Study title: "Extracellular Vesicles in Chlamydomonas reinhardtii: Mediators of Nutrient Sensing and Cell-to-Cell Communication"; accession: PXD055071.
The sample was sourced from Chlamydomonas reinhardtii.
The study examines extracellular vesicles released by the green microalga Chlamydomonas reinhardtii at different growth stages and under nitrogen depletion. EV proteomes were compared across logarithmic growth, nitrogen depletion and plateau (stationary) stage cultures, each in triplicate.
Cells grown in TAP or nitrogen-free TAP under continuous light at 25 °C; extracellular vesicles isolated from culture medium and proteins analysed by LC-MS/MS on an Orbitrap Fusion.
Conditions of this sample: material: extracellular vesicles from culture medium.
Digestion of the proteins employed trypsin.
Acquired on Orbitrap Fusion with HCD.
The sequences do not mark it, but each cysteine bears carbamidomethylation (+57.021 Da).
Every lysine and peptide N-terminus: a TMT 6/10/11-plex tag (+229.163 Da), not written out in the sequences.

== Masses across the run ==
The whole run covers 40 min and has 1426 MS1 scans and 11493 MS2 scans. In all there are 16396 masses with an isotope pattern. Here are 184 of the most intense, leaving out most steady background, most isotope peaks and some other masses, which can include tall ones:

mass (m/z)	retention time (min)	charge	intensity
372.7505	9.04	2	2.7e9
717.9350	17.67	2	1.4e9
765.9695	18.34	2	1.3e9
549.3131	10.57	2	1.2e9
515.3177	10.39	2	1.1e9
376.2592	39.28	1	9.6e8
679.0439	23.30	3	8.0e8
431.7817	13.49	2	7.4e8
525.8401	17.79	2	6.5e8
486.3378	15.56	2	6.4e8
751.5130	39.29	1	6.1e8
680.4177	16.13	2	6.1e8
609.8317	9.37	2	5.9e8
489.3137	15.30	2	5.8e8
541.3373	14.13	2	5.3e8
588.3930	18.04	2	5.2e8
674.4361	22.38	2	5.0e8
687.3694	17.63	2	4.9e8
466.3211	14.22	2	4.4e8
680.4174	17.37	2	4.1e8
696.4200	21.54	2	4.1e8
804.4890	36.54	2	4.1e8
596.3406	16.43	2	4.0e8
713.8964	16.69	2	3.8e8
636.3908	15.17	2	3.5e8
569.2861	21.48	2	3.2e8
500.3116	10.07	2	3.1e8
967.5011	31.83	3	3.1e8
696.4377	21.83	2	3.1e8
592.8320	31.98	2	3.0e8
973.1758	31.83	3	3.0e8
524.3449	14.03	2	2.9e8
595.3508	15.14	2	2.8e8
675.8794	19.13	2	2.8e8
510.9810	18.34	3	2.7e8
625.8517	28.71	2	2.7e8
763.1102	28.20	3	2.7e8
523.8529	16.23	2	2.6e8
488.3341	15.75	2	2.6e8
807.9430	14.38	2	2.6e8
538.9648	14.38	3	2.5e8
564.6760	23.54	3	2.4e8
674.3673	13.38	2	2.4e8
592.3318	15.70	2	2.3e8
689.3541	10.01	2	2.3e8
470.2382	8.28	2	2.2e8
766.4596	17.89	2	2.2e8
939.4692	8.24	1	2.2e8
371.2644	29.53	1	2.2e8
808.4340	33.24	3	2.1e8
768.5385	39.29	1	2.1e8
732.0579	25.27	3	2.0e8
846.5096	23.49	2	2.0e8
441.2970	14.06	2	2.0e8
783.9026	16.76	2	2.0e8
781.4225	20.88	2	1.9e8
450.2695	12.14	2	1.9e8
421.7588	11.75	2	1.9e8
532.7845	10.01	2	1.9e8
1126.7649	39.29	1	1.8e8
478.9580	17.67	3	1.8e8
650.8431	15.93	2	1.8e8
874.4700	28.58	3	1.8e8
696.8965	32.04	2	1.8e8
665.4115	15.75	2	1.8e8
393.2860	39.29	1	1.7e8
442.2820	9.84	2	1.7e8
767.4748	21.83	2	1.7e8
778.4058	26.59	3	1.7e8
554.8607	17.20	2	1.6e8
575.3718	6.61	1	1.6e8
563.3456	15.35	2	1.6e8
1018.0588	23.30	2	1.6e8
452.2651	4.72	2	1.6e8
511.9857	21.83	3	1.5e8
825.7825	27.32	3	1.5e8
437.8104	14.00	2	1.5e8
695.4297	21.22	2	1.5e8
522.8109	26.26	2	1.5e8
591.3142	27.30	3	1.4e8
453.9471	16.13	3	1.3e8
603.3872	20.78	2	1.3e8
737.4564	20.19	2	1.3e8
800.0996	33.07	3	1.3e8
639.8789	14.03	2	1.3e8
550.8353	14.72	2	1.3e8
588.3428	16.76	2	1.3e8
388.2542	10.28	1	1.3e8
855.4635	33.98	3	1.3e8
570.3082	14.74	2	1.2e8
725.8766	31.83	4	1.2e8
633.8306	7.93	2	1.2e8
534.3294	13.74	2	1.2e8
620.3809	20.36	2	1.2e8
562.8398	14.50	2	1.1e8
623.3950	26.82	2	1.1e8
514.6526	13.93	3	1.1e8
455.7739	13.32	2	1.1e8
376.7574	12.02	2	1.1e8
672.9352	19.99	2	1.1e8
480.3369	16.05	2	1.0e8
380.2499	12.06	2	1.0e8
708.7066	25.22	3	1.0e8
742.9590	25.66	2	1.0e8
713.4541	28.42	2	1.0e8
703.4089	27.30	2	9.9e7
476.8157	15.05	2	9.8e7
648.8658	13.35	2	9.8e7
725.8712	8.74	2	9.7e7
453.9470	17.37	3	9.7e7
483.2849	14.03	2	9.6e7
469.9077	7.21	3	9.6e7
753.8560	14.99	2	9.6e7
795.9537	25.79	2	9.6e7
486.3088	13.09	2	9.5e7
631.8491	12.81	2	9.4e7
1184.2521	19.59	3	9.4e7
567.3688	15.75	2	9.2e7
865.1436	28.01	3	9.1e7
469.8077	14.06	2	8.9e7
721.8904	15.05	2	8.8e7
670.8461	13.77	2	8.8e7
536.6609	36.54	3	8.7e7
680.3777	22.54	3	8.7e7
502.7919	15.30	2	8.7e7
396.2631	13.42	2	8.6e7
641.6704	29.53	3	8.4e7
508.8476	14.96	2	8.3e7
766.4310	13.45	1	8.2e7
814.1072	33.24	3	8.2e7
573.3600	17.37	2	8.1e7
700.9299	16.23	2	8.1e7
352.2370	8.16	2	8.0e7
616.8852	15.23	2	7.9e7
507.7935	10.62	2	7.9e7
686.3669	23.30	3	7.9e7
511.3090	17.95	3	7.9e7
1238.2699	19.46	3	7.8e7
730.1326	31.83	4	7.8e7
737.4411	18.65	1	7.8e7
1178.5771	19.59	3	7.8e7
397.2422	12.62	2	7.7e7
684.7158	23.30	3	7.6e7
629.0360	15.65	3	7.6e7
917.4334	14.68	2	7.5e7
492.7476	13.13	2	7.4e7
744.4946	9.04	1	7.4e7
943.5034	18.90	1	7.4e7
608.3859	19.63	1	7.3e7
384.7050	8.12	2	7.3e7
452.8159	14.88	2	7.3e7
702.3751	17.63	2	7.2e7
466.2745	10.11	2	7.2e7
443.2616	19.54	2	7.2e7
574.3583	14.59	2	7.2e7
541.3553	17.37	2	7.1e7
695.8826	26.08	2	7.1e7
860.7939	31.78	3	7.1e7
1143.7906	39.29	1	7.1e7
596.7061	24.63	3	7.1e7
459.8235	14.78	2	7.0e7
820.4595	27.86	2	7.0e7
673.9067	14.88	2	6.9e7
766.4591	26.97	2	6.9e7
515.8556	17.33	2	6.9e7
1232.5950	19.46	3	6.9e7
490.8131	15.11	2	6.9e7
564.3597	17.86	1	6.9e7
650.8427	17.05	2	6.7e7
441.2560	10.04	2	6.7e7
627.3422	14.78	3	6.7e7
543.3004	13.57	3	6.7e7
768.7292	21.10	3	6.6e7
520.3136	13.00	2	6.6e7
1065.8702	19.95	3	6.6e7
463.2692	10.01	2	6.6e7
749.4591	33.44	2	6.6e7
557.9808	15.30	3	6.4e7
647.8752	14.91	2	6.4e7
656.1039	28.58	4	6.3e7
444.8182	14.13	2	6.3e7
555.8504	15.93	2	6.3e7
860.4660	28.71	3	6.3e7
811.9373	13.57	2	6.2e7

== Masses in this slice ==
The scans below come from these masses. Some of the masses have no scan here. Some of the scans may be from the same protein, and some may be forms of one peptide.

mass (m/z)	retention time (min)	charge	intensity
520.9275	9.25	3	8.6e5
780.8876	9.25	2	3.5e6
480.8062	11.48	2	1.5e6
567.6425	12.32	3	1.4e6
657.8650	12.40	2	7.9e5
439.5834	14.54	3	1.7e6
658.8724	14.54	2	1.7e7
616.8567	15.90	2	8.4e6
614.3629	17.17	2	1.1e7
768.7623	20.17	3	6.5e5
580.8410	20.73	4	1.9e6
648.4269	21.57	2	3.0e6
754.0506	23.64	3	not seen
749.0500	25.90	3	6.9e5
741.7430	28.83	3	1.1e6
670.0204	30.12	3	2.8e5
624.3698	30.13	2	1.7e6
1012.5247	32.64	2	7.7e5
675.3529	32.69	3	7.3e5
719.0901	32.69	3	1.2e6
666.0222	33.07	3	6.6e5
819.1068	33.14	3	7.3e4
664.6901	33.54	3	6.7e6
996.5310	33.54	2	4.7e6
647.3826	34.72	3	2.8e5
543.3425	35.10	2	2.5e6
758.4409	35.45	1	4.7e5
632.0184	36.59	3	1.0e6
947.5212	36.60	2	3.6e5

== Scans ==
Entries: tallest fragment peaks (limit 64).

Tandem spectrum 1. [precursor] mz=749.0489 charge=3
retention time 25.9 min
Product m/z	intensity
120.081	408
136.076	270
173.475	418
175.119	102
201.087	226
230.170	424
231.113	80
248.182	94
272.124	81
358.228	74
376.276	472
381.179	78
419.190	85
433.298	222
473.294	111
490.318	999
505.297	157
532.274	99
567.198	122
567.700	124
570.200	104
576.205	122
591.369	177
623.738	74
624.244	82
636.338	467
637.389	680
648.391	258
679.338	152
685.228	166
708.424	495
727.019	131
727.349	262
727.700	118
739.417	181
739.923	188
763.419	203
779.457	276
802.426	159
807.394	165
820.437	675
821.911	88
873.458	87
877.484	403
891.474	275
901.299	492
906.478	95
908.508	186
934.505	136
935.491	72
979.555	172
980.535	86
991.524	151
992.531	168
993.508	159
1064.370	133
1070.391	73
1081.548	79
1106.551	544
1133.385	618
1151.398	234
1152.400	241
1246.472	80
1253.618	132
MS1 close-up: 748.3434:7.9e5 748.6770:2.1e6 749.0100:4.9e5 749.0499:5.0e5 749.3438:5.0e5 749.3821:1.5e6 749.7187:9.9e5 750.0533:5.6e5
Assigned peaks:
y3	490.318
y7	820.437
b8	1106.551
y1	376.276
b3	636.338
cleaved tag	230.170
imm F	120.081
b5	877.484
y8	891.474
y5	648.391
y2	433.298
y6	763.419
y4	591.369
y9	992.531
y7-H2O	802.426
b2	505.297
b7	991.524
b6	934.505
b9	1253.618
y3-NH3	473.294
y8-H2O	873.458
b1	358.228
Call: QFMIQGGDFTAGN[+0.9840]GTGGK (firm, 99%)
Source protein: Peptidyl-prolyl cis-trans isomerase (CHLRE_12g495951v5, A8JDL5)

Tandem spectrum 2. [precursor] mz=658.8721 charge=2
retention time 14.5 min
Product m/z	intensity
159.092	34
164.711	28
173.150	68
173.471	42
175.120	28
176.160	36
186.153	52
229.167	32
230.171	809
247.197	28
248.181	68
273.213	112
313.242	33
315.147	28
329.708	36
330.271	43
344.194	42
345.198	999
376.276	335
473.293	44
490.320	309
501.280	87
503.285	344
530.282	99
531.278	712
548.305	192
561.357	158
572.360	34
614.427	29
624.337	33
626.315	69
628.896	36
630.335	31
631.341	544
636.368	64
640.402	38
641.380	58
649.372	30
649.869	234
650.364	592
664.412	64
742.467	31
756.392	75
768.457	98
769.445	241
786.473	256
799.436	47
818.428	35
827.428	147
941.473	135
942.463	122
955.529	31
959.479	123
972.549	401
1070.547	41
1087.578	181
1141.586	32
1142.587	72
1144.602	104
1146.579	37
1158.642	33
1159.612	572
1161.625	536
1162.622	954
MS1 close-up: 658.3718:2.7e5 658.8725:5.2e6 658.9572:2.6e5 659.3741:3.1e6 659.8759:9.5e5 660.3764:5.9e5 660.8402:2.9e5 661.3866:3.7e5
Assigned peaks:
b1	345.198
cleaved tag	230.171
b2	531.278
p-NH3²⁺	650.364
a3	631.341
y6	972.549
a2	503.285
y1	376.276
y2	490.320
y5	786.473
y5-NH3	769.445
p-H2O²⁺	649.869
y3	561.357
b5	827.428
b6	941.473
b4	756.392
y4-NH3	641.380
a5	799.436
y2-NH3	473.293
y4-H2O	640.402
y4²⁺	329.708
imm W	159.092
y6-NH3	955.529
int WQ	315.147
Call: DWQPANK (firm, 99%)
Source protein: Ribulose bisphosphate carboxylase small subunit, chloroplastic 2 (RBCS2, P08475)

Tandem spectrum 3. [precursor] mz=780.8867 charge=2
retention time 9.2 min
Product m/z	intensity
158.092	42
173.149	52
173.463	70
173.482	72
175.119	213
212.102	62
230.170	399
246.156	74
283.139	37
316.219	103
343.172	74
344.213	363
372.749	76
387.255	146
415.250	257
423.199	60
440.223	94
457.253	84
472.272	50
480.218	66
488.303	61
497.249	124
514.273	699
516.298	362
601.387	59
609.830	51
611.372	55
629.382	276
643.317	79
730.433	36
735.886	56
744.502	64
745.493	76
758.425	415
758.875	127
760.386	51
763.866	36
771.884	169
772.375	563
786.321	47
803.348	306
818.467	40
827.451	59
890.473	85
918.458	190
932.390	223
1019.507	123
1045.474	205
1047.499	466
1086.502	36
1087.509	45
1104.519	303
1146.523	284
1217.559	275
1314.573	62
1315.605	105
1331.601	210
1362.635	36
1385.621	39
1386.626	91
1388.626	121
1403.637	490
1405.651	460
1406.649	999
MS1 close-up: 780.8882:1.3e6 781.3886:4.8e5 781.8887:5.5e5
Assigned peaks:
y5	514.273
p-NH3²⁺	772.375
b7	1047.499
b5	758.425
cleaved tag	230.170
b1	344.213
b3	516.298
y7	803.348
b8	1104.519
y10	1146.523
b4	629.382
y11	1217.559
b2	415.250
y8	932.390
y1	175.119
y9	1045.474
b6	918.458
p-H2O²⁺	771.884
a2	387.255
y5-NH3	497.249
a7	1019.507
b10	1315.605
a1	316.219
y4-NH3	440.223
y4	457.253
y6	643.317
y3-NH3	343.172
y2	246.156
int PN	212.102
a3	488.303
a4	601.387
b4-H2O	611.372
y7-NH3	786.321
b8-H2O iso1	1087.509
y1-NH3	158.092
int PNA	283.139
a5	730.433
b8-H2O	1086.502
Call: NATIECEGPNAR (firm, 99%)
Source protein: Phospholipid-transporting ATPase (CHLRE_12g536000v5, A0A2K3D560)

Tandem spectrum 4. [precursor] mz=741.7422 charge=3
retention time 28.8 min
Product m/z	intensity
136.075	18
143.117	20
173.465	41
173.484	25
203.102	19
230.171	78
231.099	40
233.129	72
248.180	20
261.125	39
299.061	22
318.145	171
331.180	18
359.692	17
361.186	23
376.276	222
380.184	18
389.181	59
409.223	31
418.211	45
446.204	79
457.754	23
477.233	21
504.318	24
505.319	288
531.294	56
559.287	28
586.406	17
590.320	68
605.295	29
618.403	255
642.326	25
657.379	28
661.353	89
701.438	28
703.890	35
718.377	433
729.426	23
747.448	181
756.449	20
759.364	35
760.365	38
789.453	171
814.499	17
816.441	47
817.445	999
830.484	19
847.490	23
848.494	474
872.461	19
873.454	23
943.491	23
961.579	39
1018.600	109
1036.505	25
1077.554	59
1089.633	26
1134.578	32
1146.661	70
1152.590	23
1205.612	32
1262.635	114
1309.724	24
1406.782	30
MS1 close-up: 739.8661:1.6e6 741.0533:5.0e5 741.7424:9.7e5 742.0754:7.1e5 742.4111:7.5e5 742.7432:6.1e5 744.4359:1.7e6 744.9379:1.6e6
Assigned peaks:
b6	817.445
y5	848.494
b5	718.377
y2	505.319
y3	618.403
y1	376.276
y4	747.448
int PYG	318.145
a6	789.453
b11	1262.635
y7	1018.600
b4	661.353
int PYGAG	446.204
cleaved tag	230.171
int PY-CO	233.129
y9	1146.661
b3	590.320
int PYGA	389.181
b8	1077.554
int TE	231.099
y6	961.579
int PY	261.125
y11²⁺	703.890
b9	1134.578
b10	1205.612
y11	1406.782
int PYGAGI	559.287
y8	1089.633
y10	1309.724
y4-H2O	729.426
b2	477.233
y5-H2O	830.484
int TE-CO	203.102
imm Y	136.075
Call: CSIAGVPYGAGITEIEK (firm, 99%)
Source protein: Phospholipid-transporting ATPase (CHLRE_12g536000v5, A0A2K3D560)

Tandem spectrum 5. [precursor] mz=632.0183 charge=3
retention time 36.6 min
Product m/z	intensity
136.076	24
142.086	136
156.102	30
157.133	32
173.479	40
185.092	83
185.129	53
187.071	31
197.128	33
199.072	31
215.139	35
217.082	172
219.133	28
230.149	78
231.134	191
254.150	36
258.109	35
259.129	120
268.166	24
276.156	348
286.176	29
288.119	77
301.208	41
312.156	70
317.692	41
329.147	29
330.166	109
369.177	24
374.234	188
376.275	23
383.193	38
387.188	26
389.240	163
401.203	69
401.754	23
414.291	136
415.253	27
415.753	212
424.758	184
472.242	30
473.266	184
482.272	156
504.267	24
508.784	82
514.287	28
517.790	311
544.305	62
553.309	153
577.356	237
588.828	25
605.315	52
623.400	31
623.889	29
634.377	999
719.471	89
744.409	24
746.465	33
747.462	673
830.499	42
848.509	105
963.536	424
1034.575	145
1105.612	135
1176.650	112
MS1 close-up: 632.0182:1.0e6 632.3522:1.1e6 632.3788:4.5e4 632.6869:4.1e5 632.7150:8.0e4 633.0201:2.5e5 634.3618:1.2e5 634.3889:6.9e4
Assigned peaks:
b4	634.377
b5	747.462
b7	963.536
b2	414.291
b9	1176.650
int ITD	330.166
b6	848.509
a5	719.471
int ITD-H2O	312.156
b6-H2O	830.499
b1	301.208
int DNV	329.147
imm Y	136.076
Call: ALGYITDNVPFAVQR picked at isotope +1 (good, 90%)
Source protein: Small-subunit processome Utp21 domain-containing protein (CHLRE_10g466250v5, A0A2K3DCA0)

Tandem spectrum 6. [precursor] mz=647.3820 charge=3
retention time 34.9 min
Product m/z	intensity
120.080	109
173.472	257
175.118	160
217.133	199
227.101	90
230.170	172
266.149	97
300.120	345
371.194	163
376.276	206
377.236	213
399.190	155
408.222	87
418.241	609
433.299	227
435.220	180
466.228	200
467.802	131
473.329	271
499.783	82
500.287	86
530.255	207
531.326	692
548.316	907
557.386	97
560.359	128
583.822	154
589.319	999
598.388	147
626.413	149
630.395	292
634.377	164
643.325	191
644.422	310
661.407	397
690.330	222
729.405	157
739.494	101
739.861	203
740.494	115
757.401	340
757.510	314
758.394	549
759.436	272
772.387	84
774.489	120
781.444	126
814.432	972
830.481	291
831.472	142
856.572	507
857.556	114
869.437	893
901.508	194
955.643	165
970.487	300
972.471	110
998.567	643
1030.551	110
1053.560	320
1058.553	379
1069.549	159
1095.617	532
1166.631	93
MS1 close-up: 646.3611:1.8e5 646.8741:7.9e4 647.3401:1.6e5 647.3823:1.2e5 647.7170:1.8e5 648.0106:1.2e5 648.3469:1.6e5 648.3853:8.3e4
Assigned peaks:
y3	548.316
y4	661.407
b7	1053.560
y2	433.299
y1	376.276
cleaved tag	230.170
b3	634.377
b4	781.444
y5	774.489
imm F	120.080
y3-NH3²⁺	266.149
b8	1166.631
Call: LYQFTGNLLLDGK (firm, 99%)
Source protein: Phospholipid-transporting ATPase (CHLRE_12g536000v5, A0A2K3D560)

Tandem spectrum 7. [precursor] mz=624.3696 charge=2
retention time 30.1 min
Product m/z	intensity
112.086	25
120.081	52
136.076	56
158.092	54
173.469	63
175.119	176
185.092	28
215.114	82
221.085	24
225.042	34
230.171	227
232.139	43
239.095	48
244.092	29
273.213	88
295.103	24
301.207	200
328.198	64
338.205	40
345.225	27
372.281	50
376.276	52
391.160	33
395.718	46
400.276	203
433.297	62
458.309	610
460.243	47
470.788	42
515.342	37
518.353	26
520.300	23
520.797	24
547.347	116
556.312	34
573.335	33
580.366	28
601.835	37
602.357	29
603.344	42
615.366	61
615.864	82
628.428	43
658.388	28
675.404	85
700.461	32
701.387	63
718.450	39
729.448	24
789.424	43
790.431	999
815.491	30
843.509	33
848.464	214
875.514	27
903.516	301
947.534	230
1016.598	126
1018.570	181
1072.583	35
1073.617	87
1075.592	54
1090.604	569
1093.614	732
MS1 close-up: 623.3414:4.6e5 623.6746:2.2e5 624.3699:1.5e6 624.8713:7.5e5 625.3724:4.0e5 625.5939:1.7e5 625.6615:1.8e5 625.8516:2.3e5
Assigned peaks:
b5	790.431
y4	458.309
b6	903.516
y8	947.534
cleaved tag	230.171
y7	848.464
b2	400.276
b1	301.207
y1	175.119
b7	1016.598
b3	547.347
a1	273.213
b8	1073.617
b4	675.404
y2-NH3	215.114
p-H2O²⁺ iso1	615.864
y3-NH3	328.198
p-H2O²⁺	615.366
y1-NH3	158.092
imm F	120.081
a2	372.281
y2	232.139
y5-NH3	556.312
int FQD	391.160
y5	573.335
int QD	244.092
y3	345.225
a6	875.514
imm R-NH3	112.086
Call: AVFQDLLGR (firm, 99%)
Source protein: C2 NT-type domain-containing protein (CHLRE_10g446000v5, A0A2K3DAU8)

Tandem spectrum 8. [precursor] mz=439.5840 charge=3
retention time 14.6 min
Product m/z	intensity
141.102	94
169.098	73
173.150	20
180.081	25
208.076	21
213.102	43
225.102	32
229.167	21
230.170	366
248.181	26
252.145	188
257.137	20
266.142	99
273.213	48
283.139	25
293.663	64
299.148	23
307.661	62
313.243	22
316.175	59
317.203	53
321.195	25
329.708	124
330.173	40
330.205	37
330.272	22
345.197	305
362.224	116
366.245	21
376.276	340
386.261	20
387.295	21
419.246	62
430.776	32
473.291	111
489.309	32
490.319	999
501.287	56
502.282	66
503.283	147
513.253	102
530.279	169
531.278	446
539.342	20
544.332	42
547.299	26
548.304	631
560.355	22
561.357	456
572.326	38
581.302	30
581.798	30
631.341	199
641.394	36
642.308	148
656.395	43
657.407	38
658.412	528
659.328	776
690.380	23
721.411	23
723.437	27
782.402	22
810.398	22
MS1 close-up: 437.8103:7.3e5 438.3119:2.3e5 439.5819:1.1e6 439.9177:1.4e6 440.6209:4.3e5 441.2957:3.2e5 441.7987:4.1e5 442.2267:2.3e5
The same neutral mass as scan 2, at another charge and at about the same time. Recurring here: scan 2's b1, b2, y1, y2, y3 and y4²⁺.
Assigned peaks:
y2	490.319
y4	658.412
y3	561.357
b2	531.278
cleaved tag	230.170
y1	376.276
b1	345.197
a3	631.341
b3-NH3	642.308
a2	503.283
y4²⁺	329.708
y2-NH3	473.291
int PA-CO	141.102
int PA	169.098
a1	317.203
y3-NH3	544.332
y4-NH3²⁺	321.195
int PAN	283.139
b5-NH3	810.398
Call: DWQPANK (firm, 99%)
Source protein: Ribulose bisphosphate carboxylase small subunit, chloroplastic 2 (RBCS2, P08475)

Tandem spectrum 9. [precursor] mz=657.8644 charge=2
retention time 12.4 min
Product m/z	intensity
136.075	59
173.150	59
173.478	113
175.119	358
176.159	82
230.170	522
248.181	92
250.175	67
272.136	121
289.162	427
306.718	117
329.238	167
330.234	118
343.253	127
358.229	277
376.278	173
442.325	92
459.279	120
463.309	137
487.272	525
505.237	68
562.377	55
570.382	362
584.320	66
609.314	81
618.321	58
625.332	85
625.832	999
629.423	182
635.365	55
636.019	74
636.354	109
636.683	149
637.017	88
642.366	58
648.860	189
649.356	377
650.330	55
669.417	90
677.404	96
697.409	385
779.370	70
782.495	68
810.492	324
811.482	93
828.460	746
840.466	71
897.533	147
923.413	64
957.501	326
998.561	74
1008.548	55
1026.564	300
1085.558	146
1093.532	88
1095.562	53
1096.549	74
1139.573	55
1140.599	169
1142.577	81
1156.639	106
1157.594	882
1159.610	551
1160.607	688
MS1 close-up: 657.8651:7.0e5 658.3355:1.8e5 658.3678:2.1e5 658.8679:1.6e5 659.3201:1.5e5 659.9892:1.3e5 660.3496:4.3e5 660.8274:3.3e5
Assigned peaks:
y7	828.460
b2	487.272
cleaved tag	230.170
y2	289.162
b4	697.409
p-NH3²⁺	649.356
y1	175.119
y8	957.501
b5	810.492
b7	1026.564
b1	358.229
p-H2O²⁺	648.860
b6	897.533
y2-NH3	272.136
a2	459.279
a1	330.234
a4	669.417
y4	505.237
a5	782.495
b3	584.320
y5	618.321
b7-H2O	1008.548
Call: QEPLISENR (firm, 99%)
Source protein: Dynein assembly factor with WD repeat domains 1 (DAW1, Q3Y8L7)

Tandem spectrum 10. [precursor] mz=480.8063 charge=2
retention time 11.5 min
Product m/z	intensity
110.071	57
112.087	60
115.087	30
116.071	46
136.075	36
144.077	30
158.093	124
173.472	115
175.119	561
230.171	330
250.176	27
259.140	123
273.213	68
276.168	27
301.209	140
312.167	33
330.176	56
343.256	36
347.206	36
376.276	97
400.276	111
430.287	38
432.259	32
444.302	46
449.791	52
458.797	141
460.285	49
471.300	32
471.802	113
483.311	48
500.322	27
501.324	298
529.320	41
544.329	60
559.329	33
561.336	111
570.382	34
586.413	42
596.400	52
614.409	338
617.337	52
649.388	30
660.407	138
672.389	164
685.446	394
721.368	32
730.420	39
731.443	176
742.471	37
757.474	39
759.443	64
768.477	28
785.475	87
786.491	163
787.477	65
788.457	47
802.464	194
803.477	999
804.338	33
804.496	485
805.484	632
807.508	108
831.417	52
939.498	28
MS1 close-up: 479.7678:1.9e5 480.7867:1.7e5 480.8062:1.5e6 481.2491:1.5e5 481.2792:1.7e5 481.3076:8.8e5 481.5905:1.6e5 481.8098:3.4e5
Assigned peaks:
y1	175.119
b5	685.446
b4	614.409
cleaved tag	230.171
b3	501.324
b6	786.491
b1	301.209
y6	660.407
y1-NH3	158.093
y2-NH3	259.140
p-H2O²⁺	471.802
b2	400.276
y5	561.336
a1	273.213
imm R-NH3	112.087
y3-NH3	330.176
b4-H2O	596.400
y4	460.285
b3-H2O	483.311
a4	586.413
y3	347.206
b6-H2O	768.477
y2	276.168
Call: AVTIATR (firm, 99%)
Source protein: Acyl-coenzyme A oxidase (CHLRE_16g689050v5, A0A2K3CU56)

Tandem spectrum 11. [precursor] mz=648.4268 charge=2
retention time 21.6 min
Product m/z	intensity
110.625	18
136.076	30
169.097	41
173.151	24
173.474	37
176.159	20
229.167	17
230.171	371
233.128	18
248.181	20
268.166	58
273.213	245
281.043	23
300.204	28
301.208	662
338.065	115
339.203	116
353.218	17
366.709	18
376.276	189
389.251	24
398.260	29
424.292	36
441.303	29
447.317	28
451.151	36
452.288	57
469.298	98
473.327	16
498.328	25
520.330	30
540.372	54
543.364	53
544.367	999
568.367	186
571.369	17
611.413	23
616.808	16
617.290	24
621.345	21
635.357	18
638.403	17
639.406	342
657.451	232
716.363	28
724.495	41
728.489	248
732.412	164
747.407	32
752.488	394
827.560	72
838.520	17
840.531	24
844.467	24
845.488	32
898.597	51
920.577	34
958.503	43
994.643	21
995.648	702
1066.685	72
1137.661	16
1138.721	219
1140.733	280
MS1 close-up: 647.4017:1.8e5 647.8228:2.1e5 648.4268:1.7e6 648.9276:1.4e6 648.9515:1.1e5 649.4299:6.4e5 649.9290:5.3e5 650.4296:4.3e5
Assigned peaks:
y3	544.367
y8	995.648
b1	301.208
b6	752.488
cleaved tag	230.171
b5	639.406
y5	728.489
a1	273.213
y4	657.451
y1	376.276
b4	568.367
int PAVA	339.203
b3	469.298
y6	827.560
int PAV	268.166
int PAVAL	452.288
a4	540.372
y7	898.597
int PA	169.097
a6	724.495
b8	920.577
a3	441.303
b2	398.260
y2	447.317
y8²⁺	498.328
a5	611.413
int ALPA	353.218
Call: APAVALPAK (firm, 99%)
Source protein: Centromere protein J C-terminal domain-containing protein (CHLRE_06g303200v5, A0A2K3DR82)

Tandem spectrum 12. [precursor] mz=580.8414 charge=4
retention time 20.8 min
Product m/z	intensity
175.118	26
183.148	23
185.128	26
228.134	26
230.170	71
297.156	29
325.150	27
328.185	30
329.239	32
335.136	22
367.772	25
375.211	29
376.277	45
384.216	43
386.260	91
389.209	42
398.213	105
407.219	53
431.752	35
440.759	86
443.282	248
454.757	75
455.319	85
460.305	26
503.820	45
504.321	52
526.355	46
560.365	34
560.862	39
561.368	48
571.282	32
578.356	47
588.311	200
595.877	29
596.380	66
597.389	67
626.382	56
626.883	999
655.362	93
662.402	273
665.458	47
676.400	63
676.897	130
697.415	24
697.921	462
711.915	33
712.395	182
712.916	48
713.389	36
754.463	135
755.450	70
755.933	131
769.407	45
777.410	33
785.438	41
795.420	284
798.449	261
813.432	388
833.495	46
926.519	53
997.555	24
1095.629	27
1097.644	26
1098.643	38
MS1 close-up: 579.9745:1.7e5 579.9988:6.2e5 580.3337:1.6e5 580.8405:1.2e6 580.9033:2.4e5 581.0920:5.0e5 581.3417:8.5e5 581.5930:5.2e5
Assigned peaks:
y9²⁺	626.883
y11²⁺	697.921
b6	813.432
b6-H2O	795.420
y10²⁺	662.402
y7	798.449
b2	443.282
y5	588.311
y12²⁺	754.463
b4	655.362
int PK	455.319
cleaved tag	230.170
int AAPK	597.389
b7	926.519
int PKPI	665.458
y8²⁺	578.356
y14²⁺	833.495
int APK	526.355
a6	785.438
y5-NH3	571.282
b1	329.239
int LA	185.128
y1	175.118
b8	997.555
Call: VNPDGTLAAPKPIPTNTR (firm, 99%)
Source protein: Glutamine synthetase cytosolic isozyme (GLN1, Q42688)

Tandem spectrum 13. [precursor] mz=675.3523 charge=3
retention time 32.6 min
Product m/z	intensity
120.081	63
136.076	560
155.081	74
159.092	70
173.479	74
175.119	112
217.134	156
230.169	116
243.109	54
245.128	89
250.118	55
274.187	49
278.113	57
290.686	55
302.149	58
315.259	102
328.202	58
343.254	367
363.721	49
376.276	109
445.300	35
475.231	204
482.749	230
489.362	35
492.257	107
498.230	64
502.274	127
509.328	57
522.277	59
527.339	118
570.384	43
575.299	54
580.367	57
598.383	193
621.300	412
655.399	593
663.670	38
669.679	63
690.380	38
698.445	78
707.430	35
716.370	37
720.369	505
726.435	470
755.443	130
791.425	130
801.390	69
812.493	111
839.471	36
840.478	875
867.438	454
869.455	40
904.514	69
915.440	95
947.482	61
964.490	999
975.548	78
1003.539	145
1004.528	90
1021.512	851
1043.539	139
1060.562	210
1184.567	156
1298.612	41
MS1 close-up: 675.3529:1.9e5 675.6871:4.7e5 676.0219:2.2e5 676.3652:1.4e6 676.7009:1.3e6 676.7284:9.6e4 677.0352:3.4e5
Assigned peaks:
y7	964.490
b7	840.478
y8	1021.512
b5	655.399
imm Y	136.076
y5	720.369
b6	726.435
y6	867.438
y4	621.300
b1	343.254
y7²⁺	482.749
b9	1060.562
y3-NH3	475.231
b4	598.383
int PF-CO	217.134
y9	1184.567
b8	1003.539
b9-NH3	1043.539
b3	527.339
cleaved tag	230.169
y1	175.119
y3	492.257
a1	315.259
int PF	245.128
a6	698.445
a8	975.548
int GP	155.081
imm W	159.092
int PSAGAN	498.230
imm F	120.081
p-NH3³⁺	669.679
y4-H2O²⁺	302.149
int NY	278.113
b4-H2O	580.367
b3-H2O	509.328
int NY-CO	250.118
int GAN	243.109
y2	274.187
a4	570.384
y10	1298.612
Call: IPSAGANYGPFVEW[+31.9898]VR (good, 90%)
Source protein: Flagellar associated protein (CHLRE_02g077750v5, A0A2K3E094)

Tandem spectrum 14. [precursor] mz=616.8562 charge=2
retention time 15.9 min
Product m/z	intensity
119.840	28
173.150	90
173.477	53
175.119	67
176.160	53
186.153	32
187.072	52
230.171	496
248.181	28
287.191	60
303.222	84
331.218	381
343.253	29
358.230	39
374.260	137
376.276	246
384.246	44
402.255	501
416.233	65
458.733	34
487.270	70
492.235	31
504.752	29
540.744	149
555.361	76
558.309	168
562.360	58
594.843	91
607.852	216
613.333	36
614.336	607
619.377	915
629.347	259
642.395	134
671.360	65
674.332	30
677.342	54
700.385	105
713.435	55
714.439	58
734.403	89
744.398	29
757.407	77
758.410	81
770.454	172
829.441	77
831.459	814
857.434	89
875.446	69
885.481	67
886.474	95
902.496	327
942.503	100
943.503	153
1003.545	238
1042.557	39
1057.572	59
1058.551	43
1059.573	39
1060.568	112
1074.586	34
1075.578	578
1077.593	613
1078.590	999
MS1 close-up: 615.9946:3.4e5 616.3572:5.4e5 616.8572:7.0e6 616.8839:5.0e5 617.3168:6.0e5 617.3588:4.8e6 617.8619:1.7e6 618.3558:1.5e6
Assigned peaks:
y3	619.377
y5	831.459
b4	614.336
b2	402.255
cleaved tag	230.171
b1	331.218
y6	902.496
y1	376.276
p-H2O²⁺	607.852
a2	374.260
b6	857.434
y4	734.403
a1	303.222
a6	829.441
y5²⁺	416.233
b5	671.360
y2	562.360
b2-H2O	384.246
Call: TAPDGWK (good, 95%)
Source protein: Glutamine synthetase cytosolic isozyme (GLN1, Q42688)

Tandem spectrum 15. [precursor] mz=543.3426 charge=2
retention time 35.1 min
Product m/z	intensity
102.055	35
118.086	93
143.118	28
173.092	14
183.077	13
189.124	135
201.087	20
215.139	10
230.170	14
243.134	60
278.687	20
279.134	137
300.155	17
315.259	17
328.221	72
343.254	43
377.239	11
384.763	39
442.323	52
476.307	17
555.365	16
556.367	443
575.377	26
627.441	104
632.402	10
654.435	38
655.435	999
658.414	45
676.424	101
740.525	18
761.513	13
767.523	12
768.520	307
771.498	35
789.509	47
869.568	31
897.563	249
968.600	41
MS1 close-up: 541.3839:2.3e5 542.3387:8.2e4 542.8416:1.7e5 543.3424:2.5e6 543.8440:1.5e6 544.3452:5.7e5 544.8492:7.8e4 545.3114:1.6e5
Assigned peaks:
b4	655.435
b3	556.367
b5	768.520
b6	897.563
y2	189.124
a4	627.441
y1	118.086
int LE	243.134
b2	442.323
b1	343.254
b7	968.600
imm E	102.055
a6	869.568
int EA	201.087
a5	740.525
y3-H2O	300.155
a1	315.259
cleaved tag	230.170
int EA-CO	173.092
int EA-H2O	183.077
int LE-CO	215.139
Call: IVNVLEAV (firm, 99%)
Source protein: 5'-nucleotidase (CHLRE_03g180450v5, A0A2K3DXP6)

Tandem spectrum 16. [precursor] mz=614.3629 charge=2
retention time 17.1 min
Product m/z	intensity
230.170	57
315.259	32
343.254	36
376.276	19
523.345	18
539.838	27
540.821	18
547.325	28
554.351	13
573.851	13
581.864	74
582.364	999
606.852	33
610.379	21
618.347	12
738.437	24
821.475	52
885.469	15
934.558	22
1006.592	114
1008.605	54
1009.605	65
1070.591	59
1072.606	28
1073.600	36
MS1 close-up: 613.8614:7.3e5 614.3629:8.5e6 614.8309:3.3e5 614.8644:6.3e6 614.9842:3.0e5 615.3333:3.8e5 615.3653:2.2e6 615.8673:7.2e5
Assigned peaks:
p-CH4SO²⁺	582.364
cleaved tag	230.170
y6-CH4SO	821.475
b1	343.254
a1	315.259
y3	610.379
y1	376.276
y2	523.345
y6	885.469
b4-CH4SO	554.351
b4	618.347
Call: LGM[+15.9949]ASFK (fair, 75%)
Source protein: AAA+ ATPase domain-containing protein (CHLRE_03g144244v5, A0A2K3DV39), if the peptide is right

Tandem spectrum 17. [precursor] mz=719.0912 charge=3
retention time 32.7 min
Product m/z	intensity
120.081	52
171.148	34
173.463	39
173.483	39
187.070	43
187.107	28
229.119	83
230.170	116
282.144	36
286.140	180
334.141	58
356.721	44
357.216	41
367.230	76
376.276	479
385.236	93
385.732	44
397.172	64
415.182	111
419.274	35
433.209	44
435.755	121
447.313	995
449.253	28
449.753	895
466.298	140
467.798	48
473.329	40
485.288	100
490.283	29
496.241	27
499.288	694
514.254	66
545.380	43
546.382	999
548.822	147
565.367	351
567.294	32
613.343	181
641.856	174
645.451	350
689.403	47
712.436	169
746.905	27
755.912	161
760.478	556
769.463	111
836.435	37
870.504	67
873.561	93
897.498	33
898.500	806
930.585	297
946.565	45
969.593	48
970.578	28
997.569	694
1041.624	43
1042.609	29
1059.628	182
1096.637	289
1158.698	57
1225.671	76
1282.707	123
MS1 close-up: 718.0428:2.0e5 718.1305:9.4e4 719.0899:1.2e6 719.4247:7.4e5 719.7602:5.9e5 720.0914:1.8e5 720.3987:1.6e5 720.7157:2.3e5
Assigned peaks:
y3	546.382
y2	447.313
b6²⁺	449.753
b6	898.500
b7	997.569
b7²⁺	499.288
y5	760.478
y1	376.276
b3	565.367
y4	645.451
y7	930.585
b8	1096.637
y8	1059.628
b9²⁺	613.343
int GEV	286.140
b10²⁺	641.856
b4	712.436
b12²⁺	755.912
b8²⁺	548.822
b2	466.298
b10	1282.707
cleaved tag	230.170
b5	769.463
int EGLD	415.182
y6	873.561
b5²⁺	385.236
int EV	229.119
b1	367.230
b9	1225.671
a6	870.504
int FGE	334.141
y9	1158.698
imm F	120.081
int VFGE	433.209
b4²⁺	356.721
y8-H2O	1041.624
int GE	187.070
b7-H2O²⁺	490.283
y8-NH3	1042.609
b12-H2O²⁺	746.905
Call: HVVFGEVVEGLDVVAK (firm, 99%)
Source protein: Peptidyl-prolyl cis-trans isomerase (CHLRE_12g495951v5, A8JDL5)

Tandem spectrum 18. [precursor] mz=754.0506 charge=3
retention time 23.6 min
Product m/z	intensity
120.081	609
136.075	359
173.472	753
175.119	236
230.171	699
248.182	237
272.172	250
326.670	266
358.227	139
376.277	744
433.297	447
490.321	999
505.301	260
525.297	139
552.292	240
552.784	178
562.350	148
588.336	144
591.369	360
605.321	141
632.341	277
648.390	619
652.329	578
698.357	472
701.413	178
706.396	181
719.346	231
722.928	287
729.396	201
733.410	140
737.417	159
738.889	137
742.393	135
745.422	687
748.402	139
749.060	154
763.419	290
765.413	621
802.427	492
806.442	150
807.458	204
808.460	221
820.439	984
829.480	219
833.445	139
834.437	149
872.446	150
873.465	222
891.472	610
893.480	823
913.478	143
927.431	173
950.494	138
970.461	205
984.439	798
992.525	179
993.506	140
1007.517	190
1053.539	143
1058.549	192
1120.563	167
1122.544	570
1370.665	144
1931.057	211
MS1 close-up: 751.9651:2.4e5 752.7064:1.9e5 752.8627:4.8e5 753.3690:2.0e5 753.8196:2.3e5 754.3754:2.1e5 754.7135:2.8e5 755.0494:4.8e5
Relative to scan 1, this peptide measures about 15.01 Da heavier. Recurring here: scan 1's b1, b2, y1, y2, y3, y4 and y5.
Assigned peaks:
y3	490.321
b5	893.480
y1	376.277
cleaved tag	230.171
b4	765.413
y5	648.390
imm F	120.081
b3	652.329
b8	1122.544
y7-NH3	802.427
y2	433.297
y4	591.369
b2	505.301
y8-NH3	873.465
b5-CH4SO	829.480
b8-CH4SO	1058.549
b7	1007.517
a4	737.417
b10	1370.665
b3-CH4SO	588.336
b4-NH3	748.402
b1	358.227
b6	950.494
Call: QFM[+15.9949]IQGGDFTAGNGTGGK (firm, 99%)
Source protein: Peptidyl-prolyl cis-trans isomerase (CHLRE_12g495951v5, A8JDL5)

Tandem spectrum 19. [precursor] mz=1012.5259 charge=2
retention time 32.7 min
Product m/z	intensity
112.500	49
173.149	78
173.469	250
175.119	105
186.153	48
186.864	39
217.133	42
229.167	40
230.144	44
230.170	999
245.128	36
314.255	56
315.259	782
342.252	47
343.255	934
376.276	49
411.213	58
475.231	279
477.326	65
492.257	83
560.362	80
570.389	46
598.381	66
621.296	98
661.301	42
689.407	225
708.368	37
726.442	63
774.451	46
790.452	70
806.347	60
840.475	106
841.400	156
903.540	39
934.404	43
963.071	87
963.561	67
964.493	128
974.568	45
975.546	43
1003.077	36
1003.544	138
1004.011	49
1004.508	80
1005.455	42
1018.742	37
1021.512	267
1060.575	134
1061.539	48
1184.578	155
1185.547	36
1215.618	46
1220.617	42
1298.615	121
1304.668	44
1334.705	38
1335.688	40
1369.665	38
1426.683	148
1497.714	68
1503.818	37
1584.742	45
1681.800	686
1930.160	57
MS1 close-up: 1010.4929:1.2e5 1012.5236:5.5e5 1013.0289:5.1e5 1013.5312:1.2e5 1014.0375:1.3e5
The same neutral mass as scan 13, at another charge and at about the same time. Shared peaks include scan 13's b9, y1, y3, y4, y7, y8, y9 and y10.
Assigned peaks:
cleaved tag	230.170
b1	343.255
a1	315.259
y15	1681.800
y3-NH3	475.231
y8	1021.512
y15²⁺	841.400
y9	1184.578
y12	1426.683
b8	1003.544
b9	1060.575
y7	964.493
y10	1298.615
b7	840.475
y1	175.119
y4	621.296
y3	492.257
p-NH3²⁺ iso1	1004.508
y13	1497.714
b4	598.381
b6	726.442
p-NH3²⁺	1004.011
y14	1584.742
b11	1304.668
a8	975.546
int PF-CO	217.133
y11	1369.665
int PF	245.128
Call: IPSAGANYGPFVEW[+31.9898]VR (good, 90%)
Source protein: Flagellar associated protein (CHLRE_02g077750v5, A0A2K3E094)

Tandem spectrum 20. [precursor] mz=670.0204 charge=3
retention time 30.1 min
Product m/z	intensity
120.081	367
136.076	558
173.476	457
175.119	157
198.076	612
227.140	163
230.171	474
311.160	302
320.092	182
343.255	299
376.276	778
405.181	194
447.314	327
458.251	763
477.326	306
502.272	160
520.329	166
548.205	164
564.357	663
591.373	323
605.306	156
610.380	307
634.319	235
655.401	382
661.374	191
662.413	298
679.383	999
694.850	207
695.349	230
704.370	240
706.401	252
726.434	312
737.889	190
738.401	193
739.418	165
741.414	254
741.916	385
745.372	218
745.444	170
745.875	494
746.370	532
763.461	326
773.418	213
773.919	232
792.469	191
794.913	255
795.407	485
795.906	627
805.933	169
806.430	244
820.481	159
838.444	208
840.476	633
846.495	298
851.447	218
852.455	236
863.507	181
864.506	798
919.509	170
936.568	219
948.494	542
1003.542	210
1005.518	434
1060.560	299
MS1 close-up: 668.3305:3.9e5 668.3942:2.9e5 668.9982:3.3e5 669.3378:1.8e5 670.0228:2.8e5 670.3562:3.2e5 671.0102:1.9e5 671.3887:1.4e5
Compared with scan 13, the neutral mass is about 16.00 Da lighter. The peaks in common include scan 13's b1, b5, b6, b7, b8, b9 and y1. Moved by the same mass: that scan's y4 to 605.306, y5 to 704.370, y6 to 851.447, y7 to 948.494, y8 to 1005.518.
Assigned peaks:
y3-H2O	458.251
b7	840.476
imm Y	136.076
y7	948.494
cleaved tag	230.171
y8	1005.518
b5	655.401
imm F	120.081
b6	726.434
b9	1060.560
b1	343.255
y5	704.370
y6 iso1	852.455
y6	851.447
b8	1003.542
y1	175.119
y4	605.306
Call: IPSAGANYGPFVEW[+15.9949]VR (fair, 70%)
Source protein: Flagellar associated protein (CHLRE_02g077750v5, A0A2K3E094), if the peptide is right

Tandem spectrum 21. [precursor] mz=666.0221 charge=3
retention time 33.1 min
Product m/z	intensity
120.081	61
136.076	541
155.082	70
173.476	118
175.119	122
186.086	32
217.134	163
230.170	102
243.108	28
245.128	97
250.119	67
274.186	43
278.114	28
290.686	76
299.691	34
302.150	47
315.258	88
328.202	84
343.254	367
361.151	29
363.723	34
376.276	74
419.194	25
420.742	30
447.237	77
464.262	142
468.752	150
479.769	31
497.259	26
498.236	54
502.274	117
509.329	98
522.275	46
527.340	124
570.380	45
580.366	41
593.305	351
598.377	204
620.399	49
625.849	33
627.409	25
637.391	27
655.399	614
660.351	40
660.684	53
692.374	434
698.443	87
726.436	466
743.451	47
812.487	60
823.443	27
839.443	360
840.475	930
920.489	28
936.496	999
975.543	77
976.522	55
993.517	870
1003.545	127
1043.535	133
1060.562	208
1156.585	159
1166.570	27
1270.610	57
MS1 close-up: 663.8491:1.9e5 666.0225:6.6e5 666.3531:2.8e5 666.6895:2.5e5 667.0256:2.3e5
Against scan 13, the neutral mass is about 27.99 Da lighter. Shared peaks include scan 13's b4, b5, b6, b7, b8, b9, y1 and y2. Moved by the same mass: scan 13's y3 to 464.262, y4 to 593.305, y5 to 692.374, y6 to 839.443, y7 to 936.496.
Assigned peaks:
y7	936.496
b7	840.475
y8	993.517
b5	655.399
imm Y	136.076
b6	726.436
y5	692.374
b1	343.254
y6	839.443
y4	593.305
b9	1060.562
b4	598.377
int PF-CO	217.134
y9	1156.585
y7²⁺	468.752
y3	464.262
b9-NH3	1043.535
b8	1003.545
b3	527.340
y1	175.119
cleaved tag	230.170
b3-H2O	509.329
int PF	245.128
a1	315.258
a6	698.443
y3-NH3	447.237
a8	975.543
int GP	155.082
int NY-CO	250.119
imm F	120.081
a7	812.487
p-NH3³⁺ iso1	660.684
int GPF	302.150
a4	570.380
y2	274.186
b4-H2O	580.366
p-NH3³⁺	660.351
int AN	186.086
int GAN	243.108
int NY	278.114
b5-H2O	637.391
y8²⁺	497.259
int VEW[+3.9949]	419.194
Call: IPSAGANYGPFVEW[+3.9949]VR (good, 90%)
Source protein: Flagellar associated protein (CHLRE_02g077750v5, A0A2K3E094)

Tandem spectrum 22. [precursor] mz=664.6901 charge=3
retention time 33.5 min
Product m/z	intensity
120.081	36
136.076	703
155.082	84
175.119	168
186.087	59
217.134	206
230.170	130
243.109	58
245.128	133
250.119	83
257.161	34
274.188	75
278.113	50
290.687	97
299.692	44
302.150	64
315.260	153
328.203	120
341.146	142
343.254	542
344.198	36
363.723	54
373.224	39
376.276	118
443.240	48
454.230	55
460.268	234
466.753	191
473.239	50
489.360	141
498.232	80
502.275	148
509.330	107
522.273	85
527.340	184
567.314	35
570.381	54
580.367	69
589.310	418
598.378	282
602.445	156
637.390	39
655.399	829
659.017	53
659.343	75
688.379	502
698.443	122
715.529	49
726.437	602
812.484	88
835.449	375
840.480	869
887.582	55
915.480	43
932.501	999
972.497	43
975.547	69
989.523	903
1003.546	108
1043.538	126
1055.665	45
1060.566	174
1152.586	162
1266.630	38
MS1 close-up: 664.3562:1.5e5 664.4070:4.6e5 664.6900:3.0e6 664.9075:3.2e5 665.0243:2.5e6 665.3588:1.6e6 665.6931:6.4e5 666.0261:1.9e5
Relative to scan 21, this peptide measures about 4.00 Da lighter. Recurring here: that scan's b4, b5, b6, b7, b8, b9, y1 and y2. Shifted by that mass: that scan's y3 to 460.268, y4 to 589.310, y5 to 688.379, y6 to 835.449, y7 to 932.501.
Assigned peaks:
y7	932.501
y8	989.523
b7	840.480
b5	655.399
imm Y	136.076
b6	726.437
b1	343.254
y5	688.379
y4	589.310
y6	835.449
b4	598.378
y3	460.268
int PF-CO	217.134
y7²⁺	466.753
b3	527.340
b9	1060.566
y1	175.119
y9	1152.586
a1	315.260
int PF	245.128
cleaved tag	230.170
b9-NH3	1043.538
a6	698.443
b8	1003.546
b3-H2O	509.330
a7	812.484
int GP	155.082
int NY-CO	250.119
int PSAGAN	498.232
y2	274.188
b4-H2O	580.367
a8	975.547
int GPF	302.150
int AN	186.087
int GAN	243.109
a4	570.381
p-NH3³⁺	659.017
int PFVE	473.239
int NY	278.113
y3-NH3	443.240
y7-NH3	915.480
y8-NH3	972.497
b5-H2O	637.390
y10	1266.630
int PFV	344.198
imm F	120.081
y2-NH3	257.161
Call: IPSAGANYGPFVEWVR (firm, 99%)
Source protein: Flagellar associated protein (CHLRE_02g077750v5, A0A2K3E094)

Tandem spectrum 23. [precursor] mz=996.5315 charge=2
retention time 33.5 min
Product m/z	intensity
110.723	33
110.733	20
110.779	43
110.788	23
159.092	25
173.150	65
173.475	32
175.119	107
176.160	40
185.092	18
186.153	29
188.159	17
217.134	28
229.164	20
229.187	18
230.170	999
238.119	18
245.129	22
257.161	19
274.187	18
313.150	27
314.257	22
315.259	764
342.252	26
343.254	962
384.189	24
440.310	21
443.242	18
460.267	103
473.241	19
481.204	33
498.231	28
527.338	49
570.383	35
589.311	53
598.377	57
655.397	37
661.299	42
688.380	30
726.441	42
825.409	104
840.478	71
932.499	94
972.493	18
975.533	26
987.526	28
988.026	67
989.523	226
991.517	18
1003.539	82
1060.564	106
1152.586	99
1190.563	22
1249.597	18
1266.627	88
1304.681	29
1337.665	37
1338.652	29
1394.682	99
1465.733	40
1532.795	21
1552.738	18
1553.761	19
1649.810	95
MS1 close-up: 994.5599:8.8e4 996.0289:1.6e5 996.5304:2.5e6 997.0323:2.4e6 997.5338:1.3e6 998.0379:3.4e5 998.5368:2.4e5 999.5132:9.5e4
Same neutral mass as scan 22, at another charge and at about the same time. Shared peaks include scan 22's y2, y3, y4, y5, y7, y8, y9 and y10.
Assigned peaks:
cleaved tag	230.170
b1	343.254
a1	315.259
y8	989.523
y1	175.119
b9	1060.564
y15²⁺	825.409
y3	460.267
y9	1152.586
y12	1394.682
y15	1649.810
y7	932.499
y10	1266.627
b8	1003.539
b7	840.478
p-NH3²⁺	988.026
b4	598.377
y4	589.311
b3	527.338
b6	726.441
y13	1465.733
b5	655.397
y11	1337.665
a4	570.383
y5	688.380
b11	1304.681
p-H2O²⁺	987.526
int PSAGAN	498.231
int PF-CO	217.134
int PSAG	313.150
imm W	159.092
int PSAGA	384.189
int PF	245.129
b2	440.310
b13	1532.795
int PFVE	473.241
y2-NH3	257.161
y3-NH3	443.242
y8-NH3	972.493
y10-NH3	1249.597
y2	274.187
int PS	185.092
Call: IPSAGANYGPFVEWVR (firm, 99%)
Source protein: Flagellar associated protein (CHLRE_02g077750v5, A0A2K3E094)

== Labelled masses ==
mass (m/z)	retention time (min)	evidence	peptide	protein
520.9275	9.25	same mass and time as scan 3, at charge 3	NATIECEGPNAR	Phospholipid-transporting ATPase (A0A2K3D560)
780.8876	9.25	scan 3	NATIECEGPNAR	Phospholipid-transporting ATPase (A0A2K3D560)
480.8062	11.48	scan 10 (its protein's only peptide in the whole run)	AVTIATR	Acyl-coenzyme A oxidase (A0A2K3CU56) (rests on one peptide)
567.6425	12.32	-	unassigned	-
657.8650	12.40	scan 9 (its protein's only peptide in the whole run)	QEPLISENR	DAW1 (rests on one peptide)
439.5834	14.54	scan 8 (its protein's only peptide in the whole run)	DWQPANK	RBCS2 (rests on one peptide)
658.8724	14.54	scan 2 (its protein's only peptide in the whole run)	DWQPANK	RBCS2 (rests on one peptide)
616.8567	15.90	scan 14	TAPDGWK	GLN1
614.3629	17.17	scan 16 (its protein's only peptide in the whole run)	LGM[+15.9949]ASFK (uncertain)	AAA+ ATPase domain-containing protein (A0A2K3DV39), if the peptide is right (rests on one peptide)
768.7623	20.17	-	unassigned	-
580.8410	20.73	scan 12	VNPDGTLAAPKPIPTNTR	GLN1
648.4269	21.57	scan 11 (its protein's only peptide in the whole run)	APAVALPAK	Centromere protein J C-terminal domain-containing protein (A0A2K3DR82) (rests on one peptide)
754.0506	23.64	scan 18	QFM[+15.9949]IQGGDFTAGNGTGGK	Peptidyl-prolyl cis-trans isomerase (A8JDL5)
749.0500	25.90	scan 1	QFMIQGGDFTAGN[+0.9840]GTGGK	Peptidyl-prolyl cis-trans isomerase (A8JDL5)
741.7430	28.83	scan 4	CSIAGVPYGAGITEIEK	Phospholipid-transporting ATPase (A0A2K3D560)
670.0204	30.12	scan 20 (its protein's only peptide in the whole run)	IPSAGANYGPFVEW[+15.9949]VR (uncertain)	Flagellar associated protein (A0A2K3E094), if the peptide is right (rests on one peptide)
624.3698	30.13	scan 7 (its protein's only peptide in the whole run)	AVFQDLLGR	C2 NT-type domain-containing protein (A0A2K3DAU8) (rests on one peptide)
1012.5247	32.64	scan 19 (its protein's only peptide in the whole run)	IPSAGANYGPFVEW[+31.9898]VR	Flagellar associated protein (A0A2K3E094) (rests on one peptide)
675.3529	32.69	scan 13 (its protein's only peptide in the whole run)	IPSAGANYGPFVEW[+31.9898]VR	Flagellar associated protein (A0A2K3E094) (rests on one peptide)
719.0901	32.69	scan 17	HVVFGEVVEGLDVVAK	Peptidyl-prolyl cis-trans isomerase (A8JDL5)
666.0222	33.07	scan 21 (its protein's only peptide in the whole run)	IPSAGANYGPFVEW[+3.9949]VR	Flagellar associated protein (A0A2K3E094) (rests on one peptide)
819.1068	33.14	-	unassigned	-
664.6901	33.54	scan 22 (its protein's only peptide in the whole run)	IPSAGANYGPFVEWVR	Flagellar associated protein (A0A2K3E094) (rests on one peptide)
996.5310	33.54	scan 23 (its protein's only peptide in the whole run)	IPSAGANYGPFVEWVR	Flagellar associated protein (A0A2K3E094) (rests on one peptide)
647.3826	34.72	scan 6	LYQFTGNLLLDGK	Phospholipid-transporting ATPase (A0A2K3D560)
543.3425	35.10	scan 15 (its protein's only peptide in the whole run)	IVNVLEAV	5'-nucleotidase (A0A2K3DXP6) (rests on one peptide)
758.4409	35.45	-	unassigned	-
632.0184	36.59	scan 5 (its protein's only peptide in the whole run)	ALGYITDNVPFAVQR picked at isotope +1	Small-subunit processome Utp21 domain-containing protein (A0A2K3DCA0) (rests on one peptide)
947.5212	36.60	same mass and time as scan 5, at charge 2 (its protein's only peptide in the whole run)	ALGYITDNVPFAVQR picked at isotope +1	Small-subunit processome Utp21 domain-containing protein (A0A2K3DCA0) (rests on one peptide)

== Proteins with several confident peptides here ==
- Scans 1, 17 and 18: 2 peptides of Peptidyl-prolyl cis-trans isomerase (CHLRE_12g495951v5, A8JDL5). These scans cover residues 94-111 and 161-176 of its 200 residues.
- Scans 3, 4 and 6: 3 peptides of Phospholipid-transporting ATPase (CHLRE_12g536000v5, A0A2K3D560). These scans cover residues 206-230 and 425-441 of its 1417 residues.
- Scans 12 and 14: 2 peptides of Glutamine synthetase cytosolic isozyme (GLN1, Q42688). These scans cover residues 119-136 and 286-292 of its 382 residues.